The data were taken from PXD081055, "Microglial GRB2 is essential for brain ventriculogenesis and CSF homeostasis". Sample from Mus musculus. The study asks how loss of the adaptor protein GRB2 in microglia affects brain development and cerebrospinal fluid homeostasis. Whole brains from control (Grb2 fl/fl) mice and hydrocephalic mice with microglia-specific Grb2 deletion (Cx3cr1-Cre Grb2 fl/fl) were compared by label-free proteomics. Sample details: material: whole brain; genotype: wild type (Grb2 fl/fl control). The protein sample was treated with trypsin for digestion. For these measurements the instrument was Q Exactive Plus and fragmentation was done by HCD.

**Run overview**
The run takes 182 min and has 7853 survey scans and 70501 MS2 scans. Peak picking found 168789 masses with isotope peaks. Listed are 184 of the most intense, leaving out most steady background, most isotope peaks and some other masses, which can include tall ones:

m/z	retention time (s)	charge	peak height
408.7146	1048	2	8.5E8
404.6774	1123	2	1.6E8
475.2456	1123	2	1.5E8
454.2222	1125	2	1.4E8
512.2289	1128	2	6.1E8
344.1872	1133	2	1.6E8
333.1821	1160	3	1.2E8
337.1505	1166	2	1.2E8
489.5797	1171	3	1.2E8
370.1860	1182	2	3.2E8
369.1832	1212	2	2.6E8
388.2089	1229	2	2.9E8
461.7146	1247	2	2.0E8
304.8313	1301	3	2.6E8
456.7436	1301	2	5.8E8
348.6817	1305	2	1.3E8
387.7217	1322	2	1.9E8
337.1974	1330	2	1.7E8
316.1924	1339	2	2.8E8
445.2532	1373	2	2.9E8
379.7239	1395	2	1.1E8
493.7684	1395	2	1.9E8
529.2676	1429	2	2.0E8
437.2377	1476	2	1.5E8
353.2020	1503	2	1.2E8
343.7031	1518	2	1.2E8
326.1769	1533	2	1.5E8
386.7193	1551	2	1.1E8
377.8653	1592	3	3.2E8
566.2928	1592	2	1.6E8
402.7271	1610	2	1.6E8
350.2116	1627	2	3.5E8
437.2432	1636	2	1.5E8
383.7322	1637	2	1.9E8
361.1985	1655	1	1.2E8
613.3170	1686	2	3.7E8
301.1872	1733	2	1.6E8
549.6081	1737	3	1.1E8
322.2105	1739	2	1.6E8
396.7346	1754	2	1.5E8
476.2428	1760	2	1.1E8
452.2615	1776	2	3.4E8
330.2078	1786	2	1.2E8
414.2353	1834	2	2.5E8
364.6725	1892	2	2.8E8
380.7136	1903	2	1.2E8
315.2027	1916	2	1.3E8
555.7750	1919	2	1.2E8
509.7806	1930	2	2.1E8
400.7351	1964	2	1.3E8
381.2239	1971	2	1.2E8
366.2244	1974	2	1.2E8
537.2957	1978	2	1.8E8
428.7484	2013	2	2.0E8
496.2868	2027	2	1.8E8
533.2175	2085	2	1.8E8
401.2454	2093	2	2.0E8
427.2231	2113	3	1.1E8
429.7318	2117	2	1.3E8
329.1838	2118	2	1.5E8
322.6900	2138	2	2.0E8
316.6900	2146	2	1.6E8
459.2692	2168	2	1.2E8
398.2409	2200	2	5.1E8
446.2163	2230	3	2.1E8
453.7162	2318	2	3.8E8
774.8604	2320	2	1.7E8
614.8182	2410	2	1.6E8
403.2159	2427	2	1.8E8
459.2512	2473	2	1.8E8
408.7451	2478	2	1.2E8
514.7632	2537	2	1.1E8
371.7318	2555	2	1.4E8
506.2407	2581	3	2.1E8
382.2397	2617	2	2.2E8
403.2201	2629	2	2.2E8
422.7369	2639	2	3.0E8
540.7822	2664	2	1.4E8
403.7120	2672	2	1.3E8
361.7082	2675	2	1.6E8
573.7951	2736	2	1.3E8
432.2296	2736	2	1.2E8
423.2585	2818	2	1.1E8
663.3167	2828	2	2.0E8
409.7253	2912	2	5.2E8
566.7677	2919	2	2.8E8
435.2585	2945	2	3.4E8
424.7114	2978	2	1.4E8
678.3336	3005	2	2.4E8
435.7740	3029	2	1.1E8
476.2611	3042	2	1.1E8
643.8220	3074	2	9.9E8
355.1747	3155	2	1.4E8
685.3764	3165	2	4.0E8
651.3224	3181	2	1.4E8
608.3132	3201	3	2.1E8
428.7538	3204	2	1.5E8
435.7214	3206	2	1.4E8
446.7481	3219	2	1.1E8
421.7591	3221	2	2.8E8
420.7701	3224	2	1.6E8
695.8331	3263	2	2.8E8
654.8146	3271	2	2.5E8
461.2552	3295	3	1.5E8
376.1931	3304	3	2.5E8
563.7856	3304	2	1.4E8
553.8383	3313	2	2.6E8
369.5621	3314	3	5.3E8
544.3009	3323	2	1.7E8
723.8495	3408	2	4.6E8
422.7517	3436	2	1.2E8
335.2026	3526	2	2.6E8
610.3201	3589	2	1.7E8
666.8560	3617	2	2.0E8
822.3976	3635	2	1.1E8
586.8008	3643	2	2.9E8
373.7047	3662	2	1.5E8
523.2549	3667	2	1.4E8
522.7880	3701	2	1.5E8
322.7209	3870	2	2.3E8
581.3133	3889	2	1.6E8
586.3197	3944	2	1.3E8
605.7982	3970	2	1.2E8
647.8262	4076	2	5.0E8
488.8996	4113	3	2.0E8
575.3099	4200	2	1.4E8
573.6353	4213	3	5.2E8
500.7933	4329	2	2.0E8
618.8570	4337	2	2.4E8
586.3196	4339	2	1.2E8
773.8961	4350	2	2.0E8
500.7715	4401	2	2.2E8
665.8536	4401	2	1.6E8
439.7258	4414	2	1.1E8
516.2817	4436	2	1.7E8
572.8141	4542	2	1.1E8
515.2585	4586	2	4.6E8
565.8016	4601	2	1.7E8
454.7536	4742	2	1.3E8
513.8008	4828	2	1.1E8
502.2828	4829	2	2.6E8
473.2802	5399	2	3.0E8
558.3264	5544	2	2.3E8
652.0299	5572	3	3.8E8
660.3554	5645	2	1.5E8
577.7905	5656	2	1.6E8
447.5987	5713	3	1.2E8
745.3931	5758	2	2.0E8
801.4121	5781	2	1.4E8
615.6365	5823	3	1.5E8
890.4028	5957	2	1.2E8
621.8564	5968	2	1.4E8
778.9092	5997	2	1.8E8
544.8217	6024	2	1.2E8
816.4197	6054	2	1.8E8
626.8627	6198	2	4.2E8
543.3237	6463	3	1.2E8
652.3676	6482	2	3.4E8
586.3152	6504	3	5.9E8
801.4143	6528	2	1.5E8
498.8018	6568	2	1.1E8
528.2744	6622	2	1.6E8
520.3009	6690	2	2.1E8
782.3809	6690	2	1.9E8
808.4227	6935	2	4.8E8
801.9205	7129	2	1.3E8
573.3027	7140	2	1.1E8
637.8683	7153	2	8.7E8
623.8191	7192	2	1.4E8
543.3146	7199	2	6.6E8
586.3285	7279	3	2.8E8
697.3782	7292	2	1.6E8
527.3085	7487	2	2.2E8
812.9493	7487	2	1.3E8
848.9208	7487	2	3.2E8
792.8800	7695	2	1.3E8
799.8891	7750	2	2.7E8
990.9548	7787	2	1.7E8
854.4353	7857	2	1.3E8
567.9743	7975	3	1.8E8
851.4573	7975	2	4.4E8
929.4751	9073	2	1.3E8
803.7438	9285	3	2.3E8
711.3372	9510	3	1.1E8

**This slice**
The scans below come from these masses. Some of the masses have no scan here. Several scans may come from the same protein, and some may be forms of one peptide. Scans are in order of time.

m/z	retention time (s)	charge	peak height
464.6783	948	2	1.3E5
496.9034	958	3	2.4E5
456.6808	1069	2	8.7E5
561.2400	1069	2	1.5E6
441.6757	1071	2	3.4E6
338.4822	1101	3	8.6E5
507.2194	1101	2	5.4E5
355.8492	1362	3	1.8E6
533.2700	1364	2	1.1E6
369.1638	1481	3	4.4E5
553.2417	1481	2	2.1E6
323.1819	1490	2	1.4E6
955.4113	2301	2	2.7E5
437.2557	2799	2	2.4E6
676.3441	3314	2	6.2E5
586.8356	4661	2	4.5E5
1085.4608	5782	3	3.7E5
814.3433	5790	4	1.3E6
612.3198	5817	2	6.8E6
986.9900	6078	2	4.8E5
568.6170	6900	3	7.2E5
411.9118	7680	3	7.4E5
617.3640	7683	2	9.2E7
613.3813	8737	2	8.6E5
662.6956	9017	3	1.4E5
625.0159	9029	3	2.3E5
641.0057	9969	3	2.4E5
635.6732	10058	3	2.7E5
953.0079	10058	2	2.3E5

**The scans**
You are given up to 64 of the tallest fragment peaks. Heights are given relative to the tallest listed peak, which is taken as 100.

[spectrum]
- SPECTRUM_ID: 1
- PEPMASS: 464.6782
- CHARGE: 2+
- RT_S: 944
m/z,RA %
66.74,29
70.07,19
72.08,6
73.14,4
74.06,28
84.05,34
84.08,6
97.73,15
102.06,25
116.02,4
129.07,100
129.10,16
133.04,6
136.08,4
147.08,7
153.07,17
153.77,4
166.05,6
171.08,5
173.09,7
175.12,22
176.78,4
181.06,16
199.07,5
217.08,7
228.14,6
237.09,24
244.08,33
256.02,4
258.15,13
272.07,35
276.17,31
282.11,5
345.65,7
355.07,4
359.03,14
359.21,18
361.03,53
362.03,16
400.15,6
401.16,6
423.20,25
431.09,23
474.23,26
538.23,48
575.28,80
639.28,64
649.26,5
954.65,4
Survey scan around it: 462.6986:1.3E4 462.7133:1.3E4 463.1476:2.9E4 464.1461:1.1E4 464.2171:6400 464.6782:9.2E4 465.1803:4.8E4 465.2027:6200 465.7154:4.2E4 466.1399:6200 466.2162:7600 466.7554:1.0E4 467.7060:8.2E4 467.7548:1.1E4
Best candidate: EC(cam)TDM(ox)TR 0.99
From: a variant or close relative of Transcription elongation factor A protein-like 5 (Tceal5, Q8CCT4)
Matched peaks: [(74.06, "T immonium"), (84.05, "E-H2O immonium"), (102.06, "a1"), (133.04, "C(cam) immonium"), (175.12, "y1"), (258.15, "y2-H2O"), (272.07, "b2-H2O"), (276.17, "y2"), (359.21, "y3-CH4SO"), (400.15, "y6 2+"), (423.20, "y3"), (474.23, "y4-CH4SO"), (538.23, "y4"), (575.28, "y5-CH4SO"), (639.28, "y5")]

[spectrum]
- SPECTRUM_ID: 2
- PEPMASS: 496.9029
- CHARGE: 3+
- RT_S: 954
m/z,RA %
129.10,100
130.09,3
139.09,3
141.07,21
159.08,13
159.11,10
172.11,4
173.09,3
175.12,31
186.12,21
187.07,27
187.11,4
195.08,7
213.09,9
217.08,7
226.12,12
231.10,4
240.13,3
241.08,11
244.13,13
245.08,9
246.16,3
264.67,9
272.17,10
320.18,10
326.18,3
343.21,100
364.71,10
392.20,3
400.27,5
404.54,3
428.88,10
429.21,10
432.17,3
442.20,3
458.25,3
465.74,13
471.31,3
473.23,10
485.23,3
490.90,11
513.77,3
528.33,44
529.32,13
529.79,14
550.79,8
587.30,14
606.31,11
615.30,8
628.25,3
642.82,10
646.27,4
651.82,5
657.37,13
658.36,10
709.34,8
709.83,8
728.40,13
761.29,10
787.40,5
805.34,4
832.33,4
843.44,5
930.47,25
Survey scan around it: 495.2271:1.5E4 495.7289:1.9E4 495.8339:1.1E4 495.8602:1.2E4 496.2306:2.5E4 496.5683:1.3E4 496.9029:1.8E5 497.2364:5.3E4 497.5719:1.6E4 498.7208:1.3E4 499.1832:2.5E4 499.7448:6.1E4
Best candidate: ADEDKSDAEGKPAR 0.99
From: Transcription elongation factor A protein-like 5 (Tceal5, Q8CCT4)
Matched peaks: [(159.08, "a2"), (172.11, "y3 2+"), (175.12, "y1"), (186.12, "int. GK"), (187.07, "b2"), (217.08, "int. DE-CO"), (244.13, "int. DK"), (245.08, "int. DE"), (246.16, "y2"), (264.67, "y5 2+"), (320.18, "y6-H2O 2+"), (326.18, "y3-NH3"), (343.21, "y3"), (364.71, "y7 2+"), (465.74, "y9 2+"), (471.31, "y4"), (473.23, "y13 3+"), (490.90, "parent-H2O 3+"), (528.33, "y5"), (529.79, "y10 2+"), (587.30, "y11 2+"), (628.25, "b6-H2O"), (642.82, "y12-H2O 2+"), (646.27, "b6"), (651.82, "y12 2+"), (657.37, "y6"), (709.34, "y13 2+"), (728.40, "y7"), (761.29, "b7"), (832.33, "b8"), (843.44, "y8"), (930.47, "y9")]

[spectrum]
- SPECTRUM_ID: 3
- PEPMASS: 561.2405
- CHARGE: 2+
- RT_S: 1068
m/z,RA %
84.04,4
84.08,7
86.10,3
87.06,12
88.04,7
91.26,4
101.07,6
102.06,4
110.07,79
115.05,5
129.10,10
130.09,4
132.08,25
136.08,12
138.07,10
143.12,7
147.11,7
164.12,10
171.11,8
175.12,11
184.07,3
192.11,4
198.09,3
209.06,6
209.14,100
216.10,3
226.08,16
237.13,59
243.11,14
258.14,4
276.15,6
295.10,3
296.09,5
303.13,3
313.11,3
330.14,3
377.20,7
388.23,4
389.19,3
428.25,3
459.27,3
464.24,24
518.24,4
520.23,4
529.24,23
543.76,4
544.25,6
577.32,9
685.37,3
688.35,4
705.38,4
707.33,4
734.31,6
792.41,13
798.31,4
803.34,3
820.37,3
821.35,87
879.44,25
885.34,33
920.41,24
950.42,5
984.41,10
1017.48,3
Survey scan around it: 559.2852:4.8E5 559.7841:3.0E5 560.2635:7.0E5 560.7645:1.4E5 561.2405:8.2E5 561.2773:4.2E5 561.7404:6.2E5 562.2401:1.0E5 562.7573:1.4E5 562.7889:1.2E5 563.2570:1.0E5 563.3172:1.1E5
Best candidate: HVSSEEM(ox)MR 0.55; alternatively HVSSEEMM(ox)R 0.40
From: Transcription elongation factor A protein-like 5 (Tceal5, Q8CCT4) (or a close relative)
Matched peaks (first sequence): [(84.04, "E-H2O immonium"), (102.06, "E immonium"), (110.07, "H immonium"), (175.12, "y1"), (209.14, "a2"), (237.13, "b2"), (389.19, "y3-CH4SO"), (518.24, "y4-CH4SO"), (529.24, "parent-CH4SO 2+"), (734.31, "y6-CH4SO"), (798.31, "y6"), (821.35, "y7-CH4SO"), (885.34, "y7"), (920.41, "y8-CH4SO"), (984.41, "y8")]

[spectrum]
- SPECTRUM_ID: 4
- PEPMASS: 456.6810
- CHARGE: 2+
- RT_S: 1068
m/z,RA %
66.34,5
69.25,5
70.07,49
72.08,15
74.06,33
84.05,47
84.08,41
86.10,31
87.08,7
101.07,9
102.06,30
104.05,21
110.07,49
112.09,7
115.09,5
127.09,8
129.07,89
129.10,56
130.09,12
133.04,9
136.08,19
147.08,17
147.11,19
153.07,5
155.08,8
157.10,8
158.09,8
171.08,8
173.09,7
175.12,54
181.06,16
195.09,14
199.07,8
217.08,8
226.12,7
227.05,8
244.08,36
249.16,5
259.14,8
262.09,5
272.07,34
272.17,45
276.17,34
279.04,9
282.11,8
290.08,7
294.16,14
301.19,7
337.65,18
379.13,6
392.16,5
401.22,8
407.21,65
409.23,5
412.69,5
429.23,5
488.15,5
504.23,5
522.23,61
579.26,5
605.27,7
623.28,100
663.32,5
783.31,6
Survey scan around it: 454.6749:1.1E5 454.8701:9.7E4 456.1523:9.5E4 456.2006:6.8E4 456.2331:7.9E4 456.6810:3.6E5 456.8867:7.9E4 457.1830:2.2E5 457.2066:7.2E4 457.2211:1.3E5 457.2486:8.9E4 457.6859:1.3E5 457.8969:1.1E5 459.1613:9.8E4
Against scan 1, this peptide measures about 15.99 Da lighter. Recurring here: scan 1's y1 and y2. Shifted by that mass, divided by the ion's charge: scan 1's y3 to 407.21, y4 to 522.23, y5 to 623.28, y6 2+ to 392.16.
Best candidate: EC(cam)TDMTR 0.99
From: a variant or close relative of Transcription elongation factor A protein-like 5 (Tceal5, Q8CCT4)
Matched peaks: [(74.06, "T immonium"), (84.05, "E-H2O immonium"), (102.06, "a1"), (104.05, "M immonium"), (112.09, "R-NH3 immonium"), (133.04, "C(cam) immonium"), (158.09, "y1-NH3"), (175.12, "y1"), (259.14, "y2-NH3"), (262.09, "a2"), (272.07, "b2-H2O"), (276.17, "y2"), (290.08, "b2"), (392.16, "y6 2+"), (407.21, "y3"), (488.15, "b4-H2O"), (504.23, "y4-H2O"), (522.23, "y4"), (605.27, "y5-H2O"), (623.28, "y5"), (783.31, "y6")]

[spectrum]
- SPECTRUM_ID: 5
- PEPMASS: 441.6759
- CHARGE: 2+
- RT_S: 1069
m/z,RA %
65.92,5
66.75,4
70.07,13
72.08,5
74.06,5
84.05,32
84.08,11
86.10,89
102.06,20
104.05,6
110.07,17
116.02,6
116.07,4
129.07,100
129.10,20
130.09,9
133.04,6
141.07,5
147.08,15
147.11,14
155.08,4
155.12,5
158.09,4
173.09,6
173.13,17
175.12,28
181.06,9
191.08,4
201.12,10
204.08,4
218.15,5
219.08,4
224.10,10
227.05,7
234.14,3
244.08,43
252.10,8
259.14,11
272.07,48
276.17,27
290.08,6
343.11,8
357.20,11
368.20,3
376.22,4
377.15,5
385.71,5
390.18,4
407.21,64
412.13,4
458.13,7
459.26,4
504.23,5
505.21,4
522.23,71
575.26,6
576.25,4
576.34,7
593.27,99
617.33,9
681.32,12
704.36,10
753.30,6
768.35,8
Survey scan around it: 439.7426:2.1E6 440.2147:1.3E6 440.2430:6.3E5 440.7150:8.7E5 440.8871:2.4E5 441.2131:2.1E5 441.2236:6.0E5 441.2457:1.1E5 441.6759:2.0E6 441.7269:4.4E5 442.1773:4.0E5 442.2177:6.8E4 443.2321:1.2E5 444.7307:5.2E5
Best candidate: EC(cam)ADMTR 0.99
From: Transcription elongation factor A protein-like 5 (Tceal5, Q8CCT4) (or a close relative)
Matched peaks: [(74.06, "T immonium"), (84.05, "E-H2O immonium"), (102.06, "a1"), (104.05, "M immonium"), (133.04, "C(cam) immonium"), (158.09, "y1-NH3"), (175.12, "y1"), (259.14, "y2-NH3"), (272.07, "b2-H2O"), (276.17, "y2"), (290.08, "b2"), (343.11, "b3-H2O"), (377.15, "y6 2+"), (390.18, "y3-NH3"), (407.21, "y3"), (458.13, "b4-H2O"), (504.23, "y4-H2O"), (505.21, "y4-NH3"), (522.23, "y4"), (575.26, "y5-H2O"), (576.25, "y5-NH3"), (593.27, "y5"), (753.30, "y6")]

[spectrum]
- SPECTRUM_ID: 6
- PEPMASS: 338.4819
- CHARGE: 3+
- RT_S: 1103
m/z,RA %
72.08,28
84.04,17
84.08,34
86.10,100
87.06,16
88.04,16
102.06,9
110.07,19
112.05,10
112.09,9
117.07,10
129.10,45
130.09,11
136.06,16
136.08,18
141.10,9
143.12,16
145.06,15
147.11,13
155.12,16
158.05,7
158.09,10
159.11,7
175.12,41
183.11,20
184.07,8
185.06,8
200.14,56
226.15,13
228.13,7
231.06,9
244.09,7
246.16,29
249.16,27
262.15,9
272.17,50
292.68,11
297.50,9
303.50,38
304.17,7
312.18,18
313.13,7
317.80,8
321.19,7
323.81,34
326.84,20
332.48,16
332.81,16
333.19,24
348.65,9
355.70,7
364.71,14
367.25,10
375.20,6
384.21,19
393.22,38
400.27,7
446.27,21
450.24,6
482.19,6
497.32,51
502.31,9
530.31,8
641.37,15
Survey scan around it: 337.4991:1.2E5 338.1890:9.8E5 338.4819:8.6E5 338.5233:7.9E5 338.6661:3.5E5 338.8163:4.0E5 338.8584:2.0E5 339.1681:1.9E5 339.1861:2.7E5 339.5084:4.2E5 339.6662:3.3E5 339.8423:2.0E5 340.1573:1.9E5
Best candidate: SGGSADYNSR 0.90
From: a variant or close relative of Eukaryotic initiation factor 4A-II (Eif4a2, P10630)
Matched peaks: [(87.06, "N immonium"), (88.04, "D immonium"), (112.09, "R-NH3 immonium"), (117.07, "a2"), (136.08, "Y immonium"), (145.06, "b2"), (158.09, "y1-NH3"), (175.12, "y1"), (184.07, "b3-H2O"), (262.15, "y2"), (332.48, "parent-H2O 3+"), (332.81, "parent-NH3 3+")]

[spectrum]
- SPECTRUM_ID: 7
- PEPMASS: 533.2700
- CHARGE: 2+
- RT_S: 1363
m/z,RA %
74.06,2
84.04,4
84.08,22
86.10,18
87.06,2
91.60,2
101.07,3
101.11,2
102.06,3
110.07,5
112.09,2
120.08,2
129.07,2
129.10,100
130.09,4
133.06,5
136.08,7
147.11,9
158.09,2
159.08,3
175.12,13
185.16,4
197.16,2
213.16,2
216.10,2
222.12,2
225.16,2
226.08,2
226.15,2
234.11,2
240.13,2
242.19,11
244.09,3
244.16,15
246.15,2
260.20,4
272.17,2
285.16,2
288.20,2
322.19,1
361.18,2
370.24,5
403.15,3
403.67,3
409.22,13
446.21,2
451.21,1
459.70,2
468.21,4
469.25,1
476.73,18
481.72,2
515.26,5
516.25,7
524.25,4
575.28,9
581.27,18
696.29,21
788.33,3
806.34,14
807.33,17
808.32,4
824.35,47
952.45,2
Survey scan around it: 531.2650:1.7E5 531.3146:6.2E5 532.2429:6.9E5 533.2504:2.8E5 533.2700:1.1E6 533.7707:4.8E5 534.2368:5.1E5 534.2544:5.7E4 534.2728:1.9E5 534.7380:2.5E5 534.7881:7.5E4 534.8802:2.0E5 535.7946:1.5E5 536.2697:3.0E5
Best candidate: LKQDGDSFR 0.99
From: Cytoplasmic dynein 1 heavy chain 1 (Dync1h1, Q9JHU4)
Matched peaks: [(84.04, "Q-NH3 immonium"), (84.08, "K-NH3 immonium"), (86.10, "L/I immonium"), (101.07, "Q immonium"), (101.11, "K immonium"), (112.09, "R-NH3 immonium"), (120.08, "F immonium"), (158.09, "y1-NH3"), (175.12, "y1"), (216.10, "int. QD-CO"), (225.16, "b2-NH3"), (242.19, "b2"), (244.09, "int. QD"), (322.19, "y2"), (370.24, "b3"), (403.67, "y7-H2O 2+"), (409.22, "y3"), (468.21, "y8-NH3 2+"), (476.73, "y8 2+"), (581.27, "y5"), (696.29, "y6"), (806.34, "y7-H2O"), (807.33, "y7-NH3"), (824.35, "y7"), (952.45, "y8")]

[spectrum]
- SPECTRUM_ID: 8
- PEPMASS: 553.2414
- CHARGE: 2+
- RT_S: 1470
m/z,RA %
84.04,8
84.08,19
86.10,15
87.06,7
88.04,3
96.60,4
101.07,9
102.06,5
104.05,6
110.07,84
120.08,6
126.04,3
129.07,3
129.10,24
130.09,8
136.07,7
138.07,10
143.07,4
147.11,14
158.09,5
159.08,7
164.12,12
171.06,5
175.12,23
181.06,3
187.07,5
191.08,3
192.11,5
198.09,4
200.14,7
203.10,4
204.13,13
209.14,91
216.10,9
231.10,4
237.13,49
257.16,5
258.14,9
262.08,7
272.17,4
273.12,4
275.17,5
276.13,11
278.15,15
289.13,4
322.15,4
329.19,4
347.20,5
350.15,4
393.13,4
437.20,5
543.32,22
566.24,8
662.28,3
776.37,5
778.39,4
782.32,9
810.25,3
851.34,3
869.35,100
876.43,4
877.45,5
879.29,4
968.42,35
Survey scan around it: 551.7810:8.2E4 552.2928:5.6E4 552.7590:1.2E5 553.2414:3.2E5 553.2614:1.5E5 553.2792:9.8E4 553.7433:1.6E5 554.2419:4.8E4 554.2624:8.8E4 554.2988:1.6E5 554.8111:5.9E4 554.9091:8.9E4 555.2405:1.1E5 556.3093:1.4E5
Best candidate: HVSSEEMMR 0.99
From: Transcription elongation factor A protein-like 5 (Tceal5, Q8CCT4) (or a close relative)
Matched peaks: [(84.04, "E-H2O immonium"), (102.06, "E immonium"), (104.05, "M immonium"), (110.07, "H immonium"), (158.09, "y1-NH3"), (175.12, "y1"), (209.14, "a2"), (237.13, "b2"), (289.13, "y2-NH3"), (437.20, "y3"), (566.24, "y4"), (782.32, "y6"), (851.34, "y7-H2O"), (869.35, "y7"), (968.42, "y8")]

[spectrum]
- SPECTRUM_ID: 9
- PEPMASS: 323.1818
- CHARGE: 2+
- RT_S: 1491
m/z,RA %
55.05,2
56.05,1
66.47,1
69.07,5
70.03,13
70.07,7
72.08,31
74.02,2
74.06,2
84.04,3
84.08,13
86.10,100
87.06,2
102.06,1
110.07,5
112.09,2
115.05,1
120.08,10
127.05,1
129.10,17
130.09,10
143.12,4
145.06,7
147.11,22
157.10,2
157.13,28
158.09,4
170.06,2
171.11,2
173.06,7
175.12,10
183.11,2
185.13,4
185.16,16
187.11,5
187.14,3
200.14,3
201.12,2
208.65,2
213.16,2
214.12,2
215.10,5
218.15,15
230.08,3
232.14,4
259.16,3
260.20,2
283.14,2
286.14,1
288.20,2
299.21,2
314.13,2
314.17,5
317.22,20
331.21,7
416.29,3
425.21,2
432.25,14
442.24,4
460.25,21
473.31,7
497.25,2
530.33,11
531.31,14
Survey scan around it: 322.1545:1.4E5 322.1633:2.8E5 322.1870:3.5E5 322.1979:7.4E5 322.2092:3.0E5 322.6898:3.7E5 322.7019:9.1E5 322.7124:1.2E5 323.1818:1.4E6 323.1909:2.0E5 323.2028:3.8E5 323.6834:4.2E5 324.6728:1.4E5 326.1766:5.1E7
Best candidate: GGDVAVK 0.75; alternatively GGDVVAK 0.10
From: Activin receptor type-1B (Acvr1b, Q61271), if the peptide is right
Matched peaks (first sequence): [(72.08, "V immonium"), (84.08, "K-NH3 immonium"), (87.06, "a2"), (115.05, "b2"), (129.10, "y1-H2O"), (130.09, "y1-NH3"), (147.11, "y1"), (208.65, "y4 2+"), (230.08, "b3"), (286.14, "int. DVA"), (299.21, "y3-H2O"), (317.22, "y3"), (416.29, "y4"), (531.31, "y5")]

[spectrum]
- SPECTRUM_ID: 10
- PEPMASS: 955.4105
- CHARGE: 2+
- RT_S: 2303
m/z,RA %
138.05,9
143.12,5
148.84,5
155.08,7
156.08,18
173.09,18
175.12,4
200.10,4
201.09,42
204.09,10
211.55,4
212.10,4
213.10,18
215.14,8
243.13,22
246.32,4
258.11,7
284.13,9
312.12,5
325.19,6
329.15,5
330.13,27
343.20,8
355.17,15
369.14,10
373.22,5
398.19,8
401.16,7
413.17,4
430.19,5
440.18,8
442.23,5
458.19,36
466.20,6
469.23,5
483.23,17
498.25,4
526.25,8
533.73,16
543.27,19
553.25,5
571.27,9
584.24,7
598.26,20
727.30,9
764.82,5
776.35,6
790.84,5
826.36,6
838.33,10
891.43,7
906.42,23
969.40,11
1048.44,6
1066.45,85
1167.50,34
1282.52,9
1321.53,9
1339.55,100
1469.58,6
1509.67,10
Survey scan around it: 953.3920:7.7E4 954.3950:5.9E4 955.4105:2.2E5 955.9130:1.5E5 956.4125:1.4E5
Best candidate: AEEAGIGDTPNQEDQAAGH 0.99
From: Microtubule-associated protein tau (Mapt, P10637)
Matched peaks: [(156.08, "y1"), (173.09, "a2"), (200.10, "int. QA"), (201.09, "b2"), (212.10, "int. PN"), (213.10, "y2"), (258.11, "int. QE"), (284.13, "y3"), (312.12, "b3-H2O"), (330.13, "b3"), (355.17, "y4"), (401.16, "b4"), (430.19, "a5"), (440.18, "b5-H2O"), (458.19, "b5"), (466.20, "y5-NH3"), (483.23, "y5"), (533.73, "y10 2+"), (543.27, "a6"), (571.27, "b6"), (598.26, "y6"), (727.30, "y7"), (790.84, "y16 2+"), (826.36, "b9-H2O"), (838.33, "y8-NH3"), (969.40, "y9"), (1048.44, "y10-H2O"), (1066.45, "y10"), (1167.50, "y11"), (1282.52, "y12"), (1321.53, "y13-H2O"), (1339.55, "y13")]

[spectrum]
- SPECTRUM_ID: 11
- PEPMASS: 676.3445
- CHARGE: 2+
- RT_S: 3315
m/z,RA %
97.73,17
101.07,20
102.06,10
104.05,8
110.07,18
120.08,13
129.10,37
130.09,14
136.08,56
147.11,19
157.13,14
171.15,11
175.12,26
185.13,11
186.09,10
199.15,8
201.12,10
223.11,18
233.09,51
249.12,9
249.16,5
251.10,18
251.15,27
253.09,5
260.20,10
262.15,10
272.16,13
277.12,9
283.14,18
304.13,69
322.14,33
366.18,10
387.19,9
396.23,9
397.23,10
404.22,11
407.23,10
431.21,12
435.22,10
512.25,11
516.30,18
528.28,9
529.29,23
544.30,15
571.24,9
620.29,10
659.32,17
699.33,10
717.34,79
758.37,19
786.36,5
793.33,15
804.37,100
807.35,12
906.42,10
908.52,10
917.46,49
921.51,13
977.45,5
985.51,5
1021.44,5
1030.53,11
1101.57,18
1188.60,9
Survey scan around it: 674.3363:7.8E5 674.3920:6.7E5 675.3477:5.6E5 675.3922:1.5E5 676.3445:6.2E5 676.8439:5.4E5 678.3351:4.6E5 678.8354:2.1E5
Best candidate: YSALLSPSEQEK 0.90
From: Arf-GAP with coiled-coil, ANK repeat and PH domain-containing protein 2 (Acap2, Q6ZQK5)
Matched peaks: [(101.07, "Q immonium"), (102.06, "E immonium"), (129.10, "y1-H2O"), (130.09, "y1-NH3"), (136.08, "Y immonium"), (147.11, "y1"), (157.13, "int. AL-CO"), (185.13, "int. AL"), (201.12, "int. LS"), (223.11, "a2"), (233.09, "b2-H2O"), (251.10, "b2"), (272.16, "int. SAL"), (304.13, "b3-H2O"), (322.14, "b3"), (387.19, "y3-NH3"), (404.22, "y3"), (407.23, "a4"), (435.22, "b4"), (571.24, "int. PSEQE"), (620.29, "y5"), (699.33, "y6-H2O"), (717.34, "y6"), (786.36, "y7-H2O"), (804.37, "y7"), (917.46, "y8"), (1030.53, "y9"), (1101.57, "y10"), (1188.60, "y11")]

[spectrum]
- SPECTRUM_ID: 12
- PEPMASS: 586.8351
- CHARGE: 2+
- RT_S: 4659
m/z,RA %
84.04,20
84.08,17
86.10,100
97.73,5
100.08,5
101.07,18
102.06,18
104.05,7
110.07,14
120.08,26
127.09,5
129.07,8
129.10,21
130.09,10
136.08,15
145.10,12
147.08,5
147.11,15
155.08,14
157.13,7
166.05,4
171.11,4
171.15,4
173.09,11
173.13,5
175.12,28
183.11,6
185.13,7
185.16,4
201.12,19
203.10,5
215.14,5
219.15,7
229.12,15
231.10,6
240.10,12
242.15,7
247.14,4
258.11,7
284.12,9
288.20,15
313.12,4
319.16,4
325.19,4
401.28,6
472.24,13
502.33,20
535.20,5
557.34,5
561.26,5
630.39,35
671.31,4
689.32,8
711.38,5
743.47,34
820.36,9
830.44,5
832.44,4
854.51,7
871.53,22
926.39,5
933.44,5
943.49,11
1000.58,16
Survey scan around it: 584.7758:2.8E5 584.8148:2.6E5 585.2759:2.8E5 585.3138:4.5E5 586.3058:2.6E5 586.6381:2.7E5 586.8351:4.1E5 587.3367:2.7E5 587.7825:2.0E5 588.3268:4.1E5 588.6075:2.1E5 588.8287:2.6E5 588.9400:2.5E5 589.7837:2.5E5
Best candidate: ATEQLQTILR 0.99
From: Importin-4 (Ipo4, Q8VI75)
Matched peaks: [(84.04, "E-H2O immonium"), (86.10, "L/I immonium"), (101.07, "Q immonium"), (102.06, "E immonium"), (145.10, "a2"), (155.08, "b2-H2O"), (173.09, "b2"), (175.12, "y1"), (203.10, "int. TE-CO"), (215.14, "int. TI"), (231.10, "int. TE"), (240.10, "int. EQ-H2O"), (242.15, "int. QL"), (258.11, "int. EQ"), (284.12, "b3-H2O"), (288.20, "y2"), (401.28, "y3"), (502.33, "y4"), (630.39, "y5"), (743.47, "y6"), (854.51, "y7-NH3"), (871.53, "y7"), (1000.58, "y8")]

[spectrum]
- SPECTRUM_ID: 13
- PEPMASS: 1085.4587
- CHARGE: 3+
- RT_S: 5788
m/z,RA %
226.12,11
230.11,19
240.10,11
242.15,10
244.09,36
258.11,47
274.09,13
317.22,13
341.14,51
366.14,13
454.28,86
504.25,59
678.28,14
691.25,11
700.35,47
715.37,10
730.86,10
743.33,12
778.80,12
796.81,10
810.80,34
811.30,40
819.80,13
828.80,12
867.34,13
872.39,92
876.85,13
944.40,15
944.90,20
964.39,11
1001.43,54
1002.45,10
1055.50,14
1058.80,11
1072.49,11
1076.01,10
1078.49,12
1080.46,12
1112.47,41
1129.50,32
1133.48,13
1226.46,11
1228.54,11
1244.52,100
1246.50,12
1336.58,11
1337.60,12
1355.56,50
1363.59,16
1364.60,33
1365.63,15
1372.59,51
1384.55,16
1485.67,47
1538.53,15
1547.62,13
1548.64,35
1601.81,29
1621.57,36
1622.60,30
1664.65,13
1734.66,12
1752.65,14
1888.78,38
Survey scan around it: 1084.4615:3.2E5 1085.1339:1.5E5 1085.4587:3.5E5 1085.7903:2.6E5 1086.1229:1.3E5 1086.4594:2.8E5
Best candidate: QEFDTM(ox)EDHAGDYTLLQDQEGDMDHGLK 0.90
From: Microtubule-associated protein tau (Mapt, P10637)
Matched peaks: [(230.11, "a2"), (240.10, "b2-H2O"), (242.15, "int. LQ"), (244.09, "int. QD"), (258.11, "b2"), (317.22, "y3"), (454.28, "y4"), (678.28, "y12-NH3 2+"), (700.35, "y6"), (743.33, "y13 2+"), (819.80, "b14-H2O 2+"), (828.80, "b14 2+"), (872.39, "y8"), (1001.43, "y9"), (1112.47, "y10-NH3"), (1129.50, "y10"), (1244.52, "y11"), (1355.56, "y12-NH3"), (1372.59, "y12"), (1485.67, "y13"), (1538.53, "b13-NH3"), (1752.65, "b15-NH3")]

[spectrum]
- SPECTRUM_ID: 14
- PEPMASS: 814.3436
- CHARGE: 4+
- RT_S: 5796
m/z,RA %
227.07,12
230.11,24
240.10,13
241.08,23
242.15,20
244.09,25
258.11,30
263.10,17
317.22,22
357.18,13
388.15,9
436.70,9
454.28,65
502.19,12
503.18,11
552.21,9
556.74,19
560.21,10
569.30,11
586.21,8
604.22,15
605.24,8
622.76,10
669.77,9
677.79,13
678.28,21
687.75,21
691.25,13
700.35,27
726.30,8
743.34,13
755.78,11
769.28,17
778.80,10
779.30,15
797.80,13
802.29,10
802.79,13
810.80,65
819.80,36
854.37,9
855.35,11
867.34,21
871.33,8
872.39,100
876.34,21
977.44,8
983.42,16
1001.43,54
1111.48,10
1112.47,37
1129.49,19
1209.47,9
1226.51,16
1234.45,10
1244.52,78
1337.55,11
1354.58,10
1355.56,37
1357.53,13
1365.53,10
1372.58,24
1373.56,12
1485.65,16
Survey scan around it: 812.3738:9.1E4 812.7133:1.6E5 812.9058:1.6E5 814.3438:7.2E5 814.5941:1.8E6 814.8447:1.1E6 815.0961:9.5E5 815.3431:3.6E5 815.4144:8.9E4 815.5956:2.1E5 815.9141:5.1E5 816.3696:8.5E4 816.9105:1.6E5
Same neutral mass as scan 13, in a different charge state and at about the same time. Shared peaks include scan 13's y6, y8, y9, y10, y11, y12, y13 and y13 2+.
Best candidate: QEFDTM(ox)EDHAGDYTLLQDQEGDMDHGLK 0.90
From: Microtubule-associated protein tau (Mapt, P10637)
Matched peaks: [(230.11, "a2"), (240.10, "b2-H2O"), (241.08, "b2-NH3"), (242.15, "int. LQ"), (244.09, "int. QD"), (258.11, "b2"), (263.10, "int. FD"), (317.22, "y3"), (357.18, "int. LQD"), (388.15, "b3-NH3"), (436.70, "y8 2+"), (454.28, "y4"), (502.19, "b4-H2O"), (503.18, "b4-NH3"), (556.74, "y10-NH3 2+"), (569.30, "y5"), (604.22, "b5-NH3"), (622.76, "y11 2+"), (677.79, "y12-H2O 2+"), (678.28, "y12-NH3 2+"), (687.75, "b12-H2O 2+"), (700.35, "y6"), (743.34, "y13 2+"), (769.28, "b13-H2O 2+"), (819.80, "b14-H2O 2+"), (872.39, "y8"), (876.34, "b15-H2O 2+"), (983.42, "y9-H2O"), (1001.43, "y9"), (1111.48, "y10-H2O"), (1112.47, "y10-NH3"), (1129.49, "y10"), (1226.51, "y11-H2O"), (1244.52, "y11"), (1354.58, "y12-H2O"), (1355.56, "y12-NH3"), (1372.58, "y12"), (1485.65, "y13")]

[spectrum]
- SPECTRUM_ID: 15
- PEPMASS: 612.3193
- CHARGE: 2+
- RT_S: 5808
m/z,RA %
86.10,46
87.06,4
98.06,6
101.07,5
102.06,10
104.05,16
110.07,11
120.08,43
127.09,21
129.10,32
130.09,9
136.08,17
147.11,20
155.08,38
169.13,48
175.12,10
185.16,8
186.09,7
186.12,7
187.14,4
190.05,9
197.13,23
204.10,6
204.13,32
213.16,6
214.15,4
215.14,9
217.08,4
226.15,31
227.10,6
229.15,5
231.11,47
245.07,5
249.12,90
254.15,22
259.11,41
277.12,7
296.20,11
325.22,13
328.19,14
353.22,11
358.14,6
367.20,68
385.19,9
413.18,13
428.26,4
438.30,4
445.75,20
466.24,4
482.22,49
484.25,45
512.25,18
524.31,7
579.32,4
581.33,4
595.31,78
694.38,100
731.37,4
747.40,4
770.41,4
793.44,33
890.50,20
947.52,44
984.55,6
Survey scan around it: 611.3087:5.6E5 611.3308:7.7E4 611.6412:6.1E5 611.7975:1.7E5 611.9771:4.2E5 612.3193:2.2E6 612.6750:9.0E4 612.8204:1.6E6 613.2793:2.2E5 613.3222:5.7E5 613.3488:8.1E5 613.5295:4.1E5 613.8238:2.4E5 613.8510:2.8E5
Best candidate: EFGPVVIDYGK 0.99
From: Cytoplasmic dynein 1 heavy chain 1 (Dync1h1, Q9JHU4)
Matched peaks: [(86.10, "L/I immonium"), (102.06, "a1"), (120.08, "F immonium"), (127.09, "int. GP-CO"), (129.10, "y1-H2O"), (130.09, "y1-NH3"), (136.08, "Y immonium"), (147.11, "y1"), (155.08, "int. GP"), (169.13, "int. PV-CO"), (185.16, "int. VI-CO"), (186.12, "y2-H2O"), (197.13, "int. PV"), (204.13, "y2"), (213.16, "int. VI"), (249.12, "a2"), (254.15, "int. GPV"), (259.11, "b2-H2O"), (277.12, "b2"), (296.20, "int. PVV"), (328.19, "int. VID"), (353.22, "int. GPVV"), (367.20, "y3"), (413.18, "b4-H2O"), (445.75, "y8 2+"), (482.22, "y4"), (512.25, "b5-H2O"), (524.31, "int. PVVID"), (595.31, "y5"), (694.38, "y6"), (793.44, "y7"), (890.50, "y8"), (947.52, "y9")]

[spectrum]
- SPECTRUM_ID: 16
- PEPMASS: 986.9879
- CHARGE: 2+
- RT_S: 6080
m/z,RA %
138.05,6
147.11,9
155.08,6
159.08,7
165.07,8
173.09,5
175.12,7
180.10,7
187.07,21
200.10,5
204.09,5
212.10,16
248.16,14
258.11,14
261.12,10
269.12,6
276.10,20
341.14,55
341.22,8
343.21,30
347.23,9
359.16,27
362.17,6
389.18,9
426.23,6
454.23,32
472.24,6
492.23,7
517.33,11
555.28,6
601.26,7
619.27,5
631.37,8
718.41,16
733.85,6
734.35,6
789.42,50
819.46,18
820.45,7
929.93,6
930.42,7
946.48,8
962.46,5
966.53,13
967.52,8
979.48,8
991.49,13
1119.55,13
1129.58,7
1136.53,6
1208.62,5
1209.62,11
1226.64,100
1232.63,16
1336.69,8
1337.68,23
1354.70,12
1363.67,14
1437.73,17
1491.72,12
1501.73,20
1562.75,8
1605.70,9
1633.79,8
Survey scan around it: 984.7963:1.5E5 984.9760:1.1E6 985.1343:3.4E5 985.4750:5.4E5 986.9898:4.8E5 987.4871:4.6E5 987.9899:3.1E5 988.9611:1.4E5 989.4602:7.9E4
Best candidate: DAATIM(ox)QPYFTSNGLVTK 0.99
From: Cytoplasmic dynein 1 heavy chain 1 (Dync1h1, Q9JHU4)
Matched peaks: [(147.11, "y1"), (155.08, "int. AT-H2O"), (159.08, "a2"), (173.09, "int. AT"), (187.07, "b2"), (248.16, "y2"), (258.11, "b3"), (261.12, "int. IM(ox)"), (276.10, "int. M(ox)Q"), (341.14, "b4-H2O"), (347.23, "y3"), (359.16, "b4"), (362.17, "int. TIM(ox)"), (389.18, "int. IM(ox)Q"), (454.23, "b5-H2O"), (472.24, "b5"), (517.33, "y5"), (555.28, "b6-CH4SO"), (601.26, "b6-H2O"), (619.27, "b6"), (631.37, "y6"), (718.41, "y7"), (966.53, "y9"), (1129.58, "y10"), (1208.62, "y11-H2O"), (1209.62, "y11-NH3"), (1226.64, "y11"), (1336.69, "y12-H2O"), (1337.68, "y12-NH3"), (1354.70, "y12"), (1437.73, "y13-CH4SO"), (1501.73, "y13"), (1562.75, "b15-CH4SO")]

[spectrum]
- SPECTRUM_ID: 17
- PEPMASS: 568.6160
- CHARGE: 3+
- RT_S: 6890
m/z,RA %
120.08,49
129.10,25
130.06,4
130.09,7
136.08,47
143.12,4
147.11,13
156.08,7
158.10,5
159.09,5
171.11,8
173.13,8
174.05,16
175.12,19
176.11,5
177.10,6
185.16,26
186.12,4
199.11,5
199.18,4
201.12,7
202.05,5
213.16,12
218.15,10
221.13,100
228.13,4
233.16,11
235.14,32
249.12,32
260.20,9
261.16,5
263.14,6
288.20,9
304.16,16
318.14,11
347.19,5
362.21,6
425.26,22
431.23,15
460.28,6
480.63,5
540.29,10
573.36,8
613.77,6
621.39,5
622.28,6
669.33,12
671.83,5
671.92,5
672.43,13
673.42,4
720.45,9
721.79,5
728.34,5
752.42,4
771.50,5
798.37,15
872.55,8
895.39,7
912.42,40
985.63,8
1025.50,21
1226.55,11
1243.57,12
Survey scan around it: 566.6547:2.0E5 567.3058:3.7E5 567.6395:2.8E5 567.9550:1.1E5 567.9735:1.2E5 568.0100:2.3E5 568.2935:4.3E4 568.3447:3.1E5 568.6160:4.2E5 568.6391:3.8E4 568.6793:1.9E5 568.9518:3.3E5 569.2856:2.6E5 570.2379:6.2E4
Best candidate: not identified

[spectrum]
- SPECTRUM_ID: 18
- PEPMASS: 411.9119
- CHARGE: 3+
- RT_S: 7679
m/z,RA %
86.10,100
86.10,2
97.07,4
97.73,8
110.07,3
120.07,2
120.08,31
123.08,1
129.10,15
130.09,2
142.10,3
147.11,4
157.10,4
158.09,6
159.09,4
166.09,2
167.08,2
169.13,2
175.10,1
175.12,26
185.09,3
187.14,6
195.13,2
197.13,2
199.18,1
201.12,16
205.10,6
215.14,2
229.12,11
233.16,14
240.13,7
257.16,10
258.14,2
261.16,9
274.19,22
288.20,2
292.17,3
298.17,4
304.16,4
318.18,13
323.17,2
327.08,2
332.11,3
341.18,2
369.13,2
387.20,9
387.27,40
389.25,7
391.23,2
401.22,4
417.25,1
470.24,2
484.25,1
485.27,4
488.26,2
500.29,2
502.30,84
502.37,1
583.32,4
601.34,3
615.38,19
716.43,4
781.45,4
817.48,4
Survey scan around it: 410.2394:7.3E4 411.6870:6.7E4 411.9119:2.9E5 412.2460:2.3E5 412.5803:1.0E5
Best candidate: IFGVTTLDIVR 0.99
From: Malate dehydrogenase, mitochondrial (Mdh2, P08249)
Matched peaks: [(86.10, "L/I immonium"), (120.08, "F immonium"), (129.10, "int. GV-CO"), (157.10, "int. GV"), (158.09, "y1-NH3"), (175.12, "y1"), (187.14, "int. TL-CO"), (197.13, "int. TL-H2O"), (201.12, "int. VT"), (205.10, "int. FG"), (215.14, "int. TL"), (229.12, "int. LD"), (233.16, "a2"), (240.13, "int. GVT-H2O"), (257.16, "y2-NH3"), (258.14, "int. GVT"), (261.16, "b2"), (274.19, "y2"), (304.16, "int. FGV"), (318.18, "b3"), (387.27, "y3"), (389.25, "a4"), (417.25, "b4"), (485.27, "y4-NH3"), (500.29, "b5-H2O"), (502.30, "y4"), (615.38, "y5"), (716.43, "y6"), (817.48, "y7")]

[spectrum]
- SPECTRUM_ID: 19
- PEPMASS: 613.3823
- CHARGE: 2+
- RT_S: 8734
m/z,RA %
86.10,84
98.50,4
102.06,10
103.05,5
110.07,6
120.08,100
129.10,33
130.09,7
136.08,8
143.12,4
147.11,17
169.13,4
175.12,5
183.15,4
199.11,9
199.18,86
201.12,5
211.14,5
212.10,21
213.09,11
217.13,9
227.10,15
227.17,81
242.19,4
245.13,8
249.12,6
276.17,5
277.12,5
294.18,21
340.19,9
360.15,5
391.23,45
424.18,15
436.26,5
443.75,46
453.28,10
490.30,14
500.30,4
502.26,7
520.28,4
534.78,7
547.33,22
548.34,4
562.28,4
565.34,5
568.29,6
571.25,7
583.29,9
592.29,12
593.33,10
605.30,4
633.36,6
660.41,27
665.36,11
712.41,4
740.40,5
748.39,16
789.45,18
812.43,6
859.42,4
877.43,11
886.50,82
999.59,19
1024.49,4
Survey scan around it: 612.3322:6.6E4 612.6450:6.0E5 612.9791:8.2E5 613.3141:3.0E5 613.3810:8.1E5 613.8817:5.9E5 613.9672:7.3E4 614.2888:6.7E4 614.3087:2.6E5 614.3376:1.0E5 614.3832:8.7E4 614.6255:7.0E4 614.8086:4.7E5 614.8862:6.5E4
Best candidate: LILPELGPVFK 0.99
From: SCY1-like protein 2 (Scyl2, Q8CFE4)
Matched peaks: [(86.10, "L/I immonium"), (102.06, "E immonium"), (120.08, "F immonium"), (129.10, "y1-H2O"), (130.09, "y1-NH3"), (147.11, "y1"), (183.15, "int. LP-CO"), (199.11, "int. PE-CO"), (199.18, "a2"), (211.14, "int. LP"), (227.10, "int. PE"), (227.17, "b2"), (276.17, "y2-H2O"), (294.18, "y2"), (340.19, "int. LPE"), (443.75, "y8 2+"), (490.30, "y4"), (500.30, "y9 2+"), (547.33, "y5"), (548.34, "b5-H2O"), (593.33, "int. PELGPV"), (660.41, "y6"), (789.45, "y7"), (886.50, "y8"), (999.59, "y9")]
Likely co-fragmented peptide: KIPNPDFFEDLEPFK (3+, m/z 612.65): b2 242.19, y3 391.23, b4 453.28, y4 520.28, y5 633.36, b6 665.36, y6 748.39, b7 812.43, y7 877.43

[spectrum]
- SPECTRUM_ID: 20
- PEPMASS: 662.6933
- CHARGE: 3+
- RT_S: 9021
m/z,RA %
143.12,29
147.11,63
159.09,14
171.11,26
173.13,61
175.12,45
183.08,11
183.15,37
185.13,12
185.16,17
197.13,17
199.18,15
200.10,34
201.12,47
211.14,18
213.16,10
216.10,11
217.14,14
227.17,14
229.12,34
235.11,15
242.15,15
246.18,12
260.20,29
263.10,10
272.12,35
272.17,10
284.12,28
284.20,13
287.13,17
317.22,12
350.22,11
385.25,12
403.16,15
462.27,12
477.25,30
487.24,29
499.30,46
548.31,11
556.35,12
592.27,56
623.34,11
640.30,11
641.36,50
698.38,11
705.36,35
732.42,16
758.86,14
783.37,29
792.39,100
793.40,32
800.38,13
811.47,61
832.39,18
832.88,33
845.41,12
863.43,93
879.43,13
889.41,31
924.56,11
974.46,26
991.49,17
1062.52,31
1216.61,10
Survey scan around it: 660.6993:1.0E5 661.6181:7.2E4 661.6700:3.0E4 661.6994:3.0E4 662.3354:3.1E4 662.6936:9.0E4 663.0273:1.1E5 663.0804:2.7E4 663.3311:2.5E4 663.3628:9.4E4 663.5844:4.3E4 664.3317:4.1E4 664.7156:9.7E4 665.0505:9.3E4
Best candidate: IGIASQALGIAQASLDC(cam)AVK 0.99
From: Short-chain specific acyl-CoA dehydrogenase, mitochondrial (Acads, Q07417)
Matched peaks: [(143.12, "a2"), (147.11, "y1"), (171.11, "b2"), (173.13, "int. SL-CO"), (185.13, "int. IA"), (200.10, "int. QA"), (201.12, "int. SL"), (216.10, "int. SQ"), (229.12, "int. LD"), (242.15, "int. GIA"), (246.18, "y2"), (284.20, "b3"), (287.13, "int. ASQ"), (317.22, "y3"), (477.25, "y4"), (487.24, "y9-H2O 2+"), (592.27, "y5"), (641.36, "b7"), (705.36, "y6"), (792.39, "y7"), (811.47, "b9"), (845.41, "y8-H2O"), (863.43, "y8"), (924.56, "b10"), (974.46, "y9-NH3"), (991.49, "y9"), (1062.52, "y10")]

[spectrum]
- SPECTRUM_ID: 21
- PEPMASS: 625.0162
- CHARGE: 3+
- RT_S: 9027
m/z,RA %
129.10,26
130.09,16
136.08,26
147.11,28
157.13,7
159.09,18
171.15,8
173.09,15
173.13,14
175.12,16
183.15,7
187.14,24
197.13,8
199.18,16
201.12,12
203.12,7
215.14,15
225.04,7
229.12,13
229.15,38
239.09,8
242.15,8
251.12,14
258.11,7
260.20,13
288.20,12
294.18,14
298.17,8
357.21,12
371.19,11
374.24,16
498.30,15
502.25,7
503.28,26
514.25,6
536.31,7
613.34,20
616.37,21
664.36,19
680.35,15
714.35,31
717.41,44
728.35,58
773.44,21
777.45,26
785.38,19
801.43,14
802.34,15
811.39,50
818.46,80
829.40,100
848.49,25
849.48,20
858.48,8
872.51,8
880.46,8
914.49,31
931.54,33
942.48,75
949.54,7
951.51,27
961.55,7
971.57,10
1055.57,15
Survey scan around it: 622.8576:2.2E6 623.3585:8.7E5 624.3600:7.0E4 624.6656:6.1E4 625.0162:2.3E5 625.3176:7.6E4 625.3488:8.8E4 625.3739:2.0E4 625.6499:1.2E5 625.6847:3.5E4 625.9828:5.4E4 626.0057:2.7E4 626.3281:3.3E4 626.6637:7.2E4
Best candidate: RILDDDTIITTLENLK 0.99
From: Cytoplasmic dynein 1 heavy chain 1 (Dync1h1, Q9JHU4)
Matched peaks: [(129.10, "y1-H2O"), (130.09, "y1-NH3"), (147.11, "y1"), (187.14, "int. TI-CO"), (197.13, "int. TI-H2O"), (201.12, "int. LD-CO"), (215.14, "int. TI"), (229.12, "int. LD"), (260.20, "y2"), (357.21, "y3-NH3"), (374.24, "y3"), (498.30, "b4"), (503.28, "y4"), (616.37, "y5"), (717.41, "y6"), (728.35, "b6"), (801.43, "y7-NH3"), (811.39, "b7-H2O"), (818.46, "y7"), (829.40, "b7"), (914.49, "a8"), (931.54, "y8"), (942.48, "b8"), (1055.57, "b9")]

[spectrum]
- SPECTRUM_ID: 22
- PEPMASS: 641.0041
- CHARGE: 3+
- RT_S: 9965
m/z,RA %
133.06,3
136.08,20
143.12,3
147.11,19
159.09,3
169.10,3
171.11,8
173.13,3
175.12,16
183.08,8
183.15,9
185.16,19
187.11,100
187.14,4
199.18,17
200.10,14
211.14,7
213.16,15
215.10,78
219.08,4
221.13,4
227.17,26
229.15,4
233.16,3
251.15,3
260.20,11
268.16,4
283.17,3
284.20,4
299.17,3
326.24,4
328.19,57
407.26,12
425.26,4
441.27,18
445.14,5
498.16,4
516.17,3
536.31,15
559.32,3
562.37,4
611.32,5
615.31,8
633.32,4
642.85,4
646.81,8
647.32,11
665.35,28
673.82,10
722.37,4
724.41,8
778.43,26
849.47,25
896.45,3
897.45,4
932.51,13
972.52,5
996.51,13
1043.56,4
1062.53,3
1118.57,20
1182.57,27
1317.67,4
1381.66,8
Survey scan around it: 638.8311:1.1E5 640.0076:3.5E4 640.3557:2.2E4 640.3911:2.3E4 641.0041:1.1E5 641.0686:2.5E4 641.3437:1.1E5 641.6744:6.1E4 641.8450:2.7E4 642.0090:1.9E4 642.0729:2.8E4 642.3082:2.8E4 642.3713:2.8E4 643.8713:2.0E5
Best candidate: DVLLVAQGEM(ox)ALEEFLK 0.99
From: Cytoplasmic dynein 1 heavy chain 1 (Dync1h1, Q9JHU4)
Matched peaks: [(143.12, "int. VA-CO"), (147.11, "y1"), (171.11, "int. VA"), (185.16, "int. VL-CO"), (187.11, "a2"), (199.18, "int. LL-CO"), (200.10, "int. AQ"), (213.16, "int. VL"), (215.10, "b2"), (219.08, "int. M(ox)A"), (227.17, "int. LL"), (260.20, "y2"), (284.20, "int. LVA"), (299.17, "int. VAQ"), (326.24, "int. VLL"), (328.19, "b3"), (407.26, "y3"), (441.27, "b4"), (536.31, "y4"), (646.81, "y11-H2O 2+"), (665.35, "y5"), (778.43, "y6"), (849.47, "y7"), (932.51, "y8-CH4SO"), (996.51, "y8"), (1118.57, "y10-CH4SO"), (1182.57, "y10"), (1317.67, "y12-CH4SO"), (1381.66, "y12")]

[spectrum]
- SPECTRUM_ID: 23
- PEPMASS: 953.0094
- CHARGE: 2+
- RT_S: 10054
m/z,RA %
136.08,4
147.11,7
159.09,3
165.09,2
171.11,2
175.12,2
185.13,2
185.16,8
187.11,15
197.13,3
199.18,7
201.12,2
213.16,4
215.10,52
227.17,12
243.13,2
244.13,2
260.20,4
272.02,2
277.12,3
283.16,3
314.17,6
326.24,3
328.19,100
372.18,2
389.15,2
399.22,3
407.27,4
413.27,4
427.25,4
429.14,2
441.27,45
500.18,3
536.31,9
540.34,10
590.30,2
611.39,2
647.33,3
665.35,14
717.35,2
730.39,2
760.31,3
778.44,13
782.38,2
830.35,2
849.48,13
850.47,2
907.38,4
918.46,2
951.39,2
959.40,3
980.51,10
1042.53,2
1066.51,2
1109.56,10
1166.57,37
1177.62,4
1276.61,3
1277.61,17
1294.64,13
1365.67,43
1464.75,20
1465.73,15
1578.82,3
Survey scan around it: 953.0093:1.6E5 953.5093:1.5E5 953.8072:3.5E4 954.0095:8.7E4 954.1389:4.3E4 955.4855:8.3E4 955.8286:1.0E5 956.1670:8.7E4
Compared with scan 22, this peptide measures about 15.99 Da lighter. The peaks in common include that scan's b4, y1, y2, y3, y4, y5, y6 and y7. Shifted by that mass: scan 22's y8 to 980.51, y10 to 1166.57, y12 to 1365.67.
Best candidate: DVLLVAQGEMALEEFLK 0.99
From: Cytoplasmic dynein 1 heavy chain 1 (Dync1h1, Q9JHU4)
Matched peaks: [(147.11, "y1"), (171.11, "int. VA"), (185.13, "int. AL"), (185.16, "int. VL-CO"), (187.11, "a2"), (199.18, "int. LL-CO"), (213.16, "int. VL"), (215.10, "b2"), (227.17, "int. LL"), (243.13, "int. LE"), (260.20, "y2"), (277.12, "int. EF"), (314.17, "int. ALE"), (326.24, "int. VLL"), (328.19, "b3"), (372.18, "int. LEE"), (389.15, "int. GEMA"), (407.27, "y3"), (413.27, "a4"), (441.27, "b4"), (536.31, "y4"), (540.34, "b5"), (665.35, "y5"), (778.44, "y6"), (849.48, "y7"), (980.51, "y8"), (1109.56, "y9"), (1166.57, "y10"), (1276.61, "y11-H2O"), (1277.61, "y11-NH3"), (1294.64, "y11"), (1365.67, "y12"), (1464.75, "y13")]

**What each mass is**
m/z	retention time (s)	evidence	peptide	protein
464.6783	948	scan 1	EC(cam)TDM(ox)TR	a variant or close relative of Tceal5
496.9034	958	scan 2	ADEDKSDAEGKPAR	Tceal5
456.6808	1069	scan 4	EC(cam)TDMTR	a variant or close relative of Tceal5
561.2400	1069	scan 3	HVSSEEM(ox)MR (site uncertain)	Tceal5 (or a close relative)
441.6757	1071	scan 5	EC(cam)ADMTR	Tceal5 (or a close relative)
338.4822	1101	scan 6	SGGSADYNSR	a variant or close relative of Eif4a2
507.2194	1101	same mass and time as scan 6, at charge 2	SGGSADYNSR	a variant or close relative of Eif4a2
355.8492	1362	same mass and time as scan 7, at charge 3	LKQDGDSFR	Dync1h1
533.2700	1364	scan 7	LKQDGDSFR	Dync1h1
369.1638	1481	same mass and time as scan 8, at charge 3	HVSSEEMMR	Tceal5 (or a close relative)
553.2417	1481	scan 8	HVSSEEMMR	Tceal5 (or a close relative)
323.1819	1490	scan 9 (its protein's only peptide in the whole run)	GGDVAVK (uncertain)	Acvr1b, if the peptide is right (rests on one peptide)
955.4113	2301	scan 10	AEEAGIGDTPNQEDQAAGH	Mapt
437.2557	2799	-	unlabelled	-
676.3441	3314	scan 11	YSALLSPSEQEK	Acap2
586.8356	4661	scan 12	ATEQLQTILR	Ipo4
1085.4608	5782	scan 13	QEFDTM(ox)EDHAGDYTLLQDQEGDMDHGLK	Mapt
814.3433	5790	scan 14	QEFDTM(ox)EDHAGDYTLLQDQEGDMDHGLK	Mapt
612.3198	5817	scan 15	EFGPVVIDYGK	Dync1h1
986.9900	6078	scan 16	DAATIM(ox)QPYFTSNGLVTK	Dync1h1
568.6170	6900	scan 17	unlabelled	-
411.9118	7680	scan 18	IFGVTTLDIVR	Mdh2
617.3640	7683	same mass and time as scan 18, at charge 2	IFGVTTLDIVR	Mdh2
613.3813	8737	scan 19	LILPELGPVFK	Scyl2
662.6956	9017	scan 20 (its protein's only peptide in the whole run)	IGIASQALGIAQASLDC(cam)AVK	Acads (rests on one peptide)
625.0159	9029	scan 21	RILDDDTIITTLENLK	Dync1h1
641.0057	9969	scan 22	DVLLVAQGEM(ox)ALEEFLK	Dync1h1
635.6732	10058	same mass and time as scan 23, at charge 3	DVLLVAQGEMALEEFLK	Dync1h1
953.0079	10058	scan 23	DVLLVAQGEMALEEFLK	Dync1h1

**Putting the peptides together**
- Scans 1, 2, 3, 4, 5 and 8: 4 peptides of Transcription elongation factor A protein-like 5 (Tceal5, Q8CCT4) or of its close relatives.
- Scans 7, 15, 16, 21, 22 and 23: 5 peptides of Cytoplasmic dynein 1 heavy chain 1 (Dync1h1, Q9JHU4). These scans cover residues 680-688, 1099-1109, 1446-1462, 2416-2433 and 3757-3772 of its 4644 residues.
- Scans 10, 13 and 14: 2 peptides of Microtubule-associated protein tau (Mapt, P10637). These scans cover residues 6-33 and 92-110 of its 733 residues.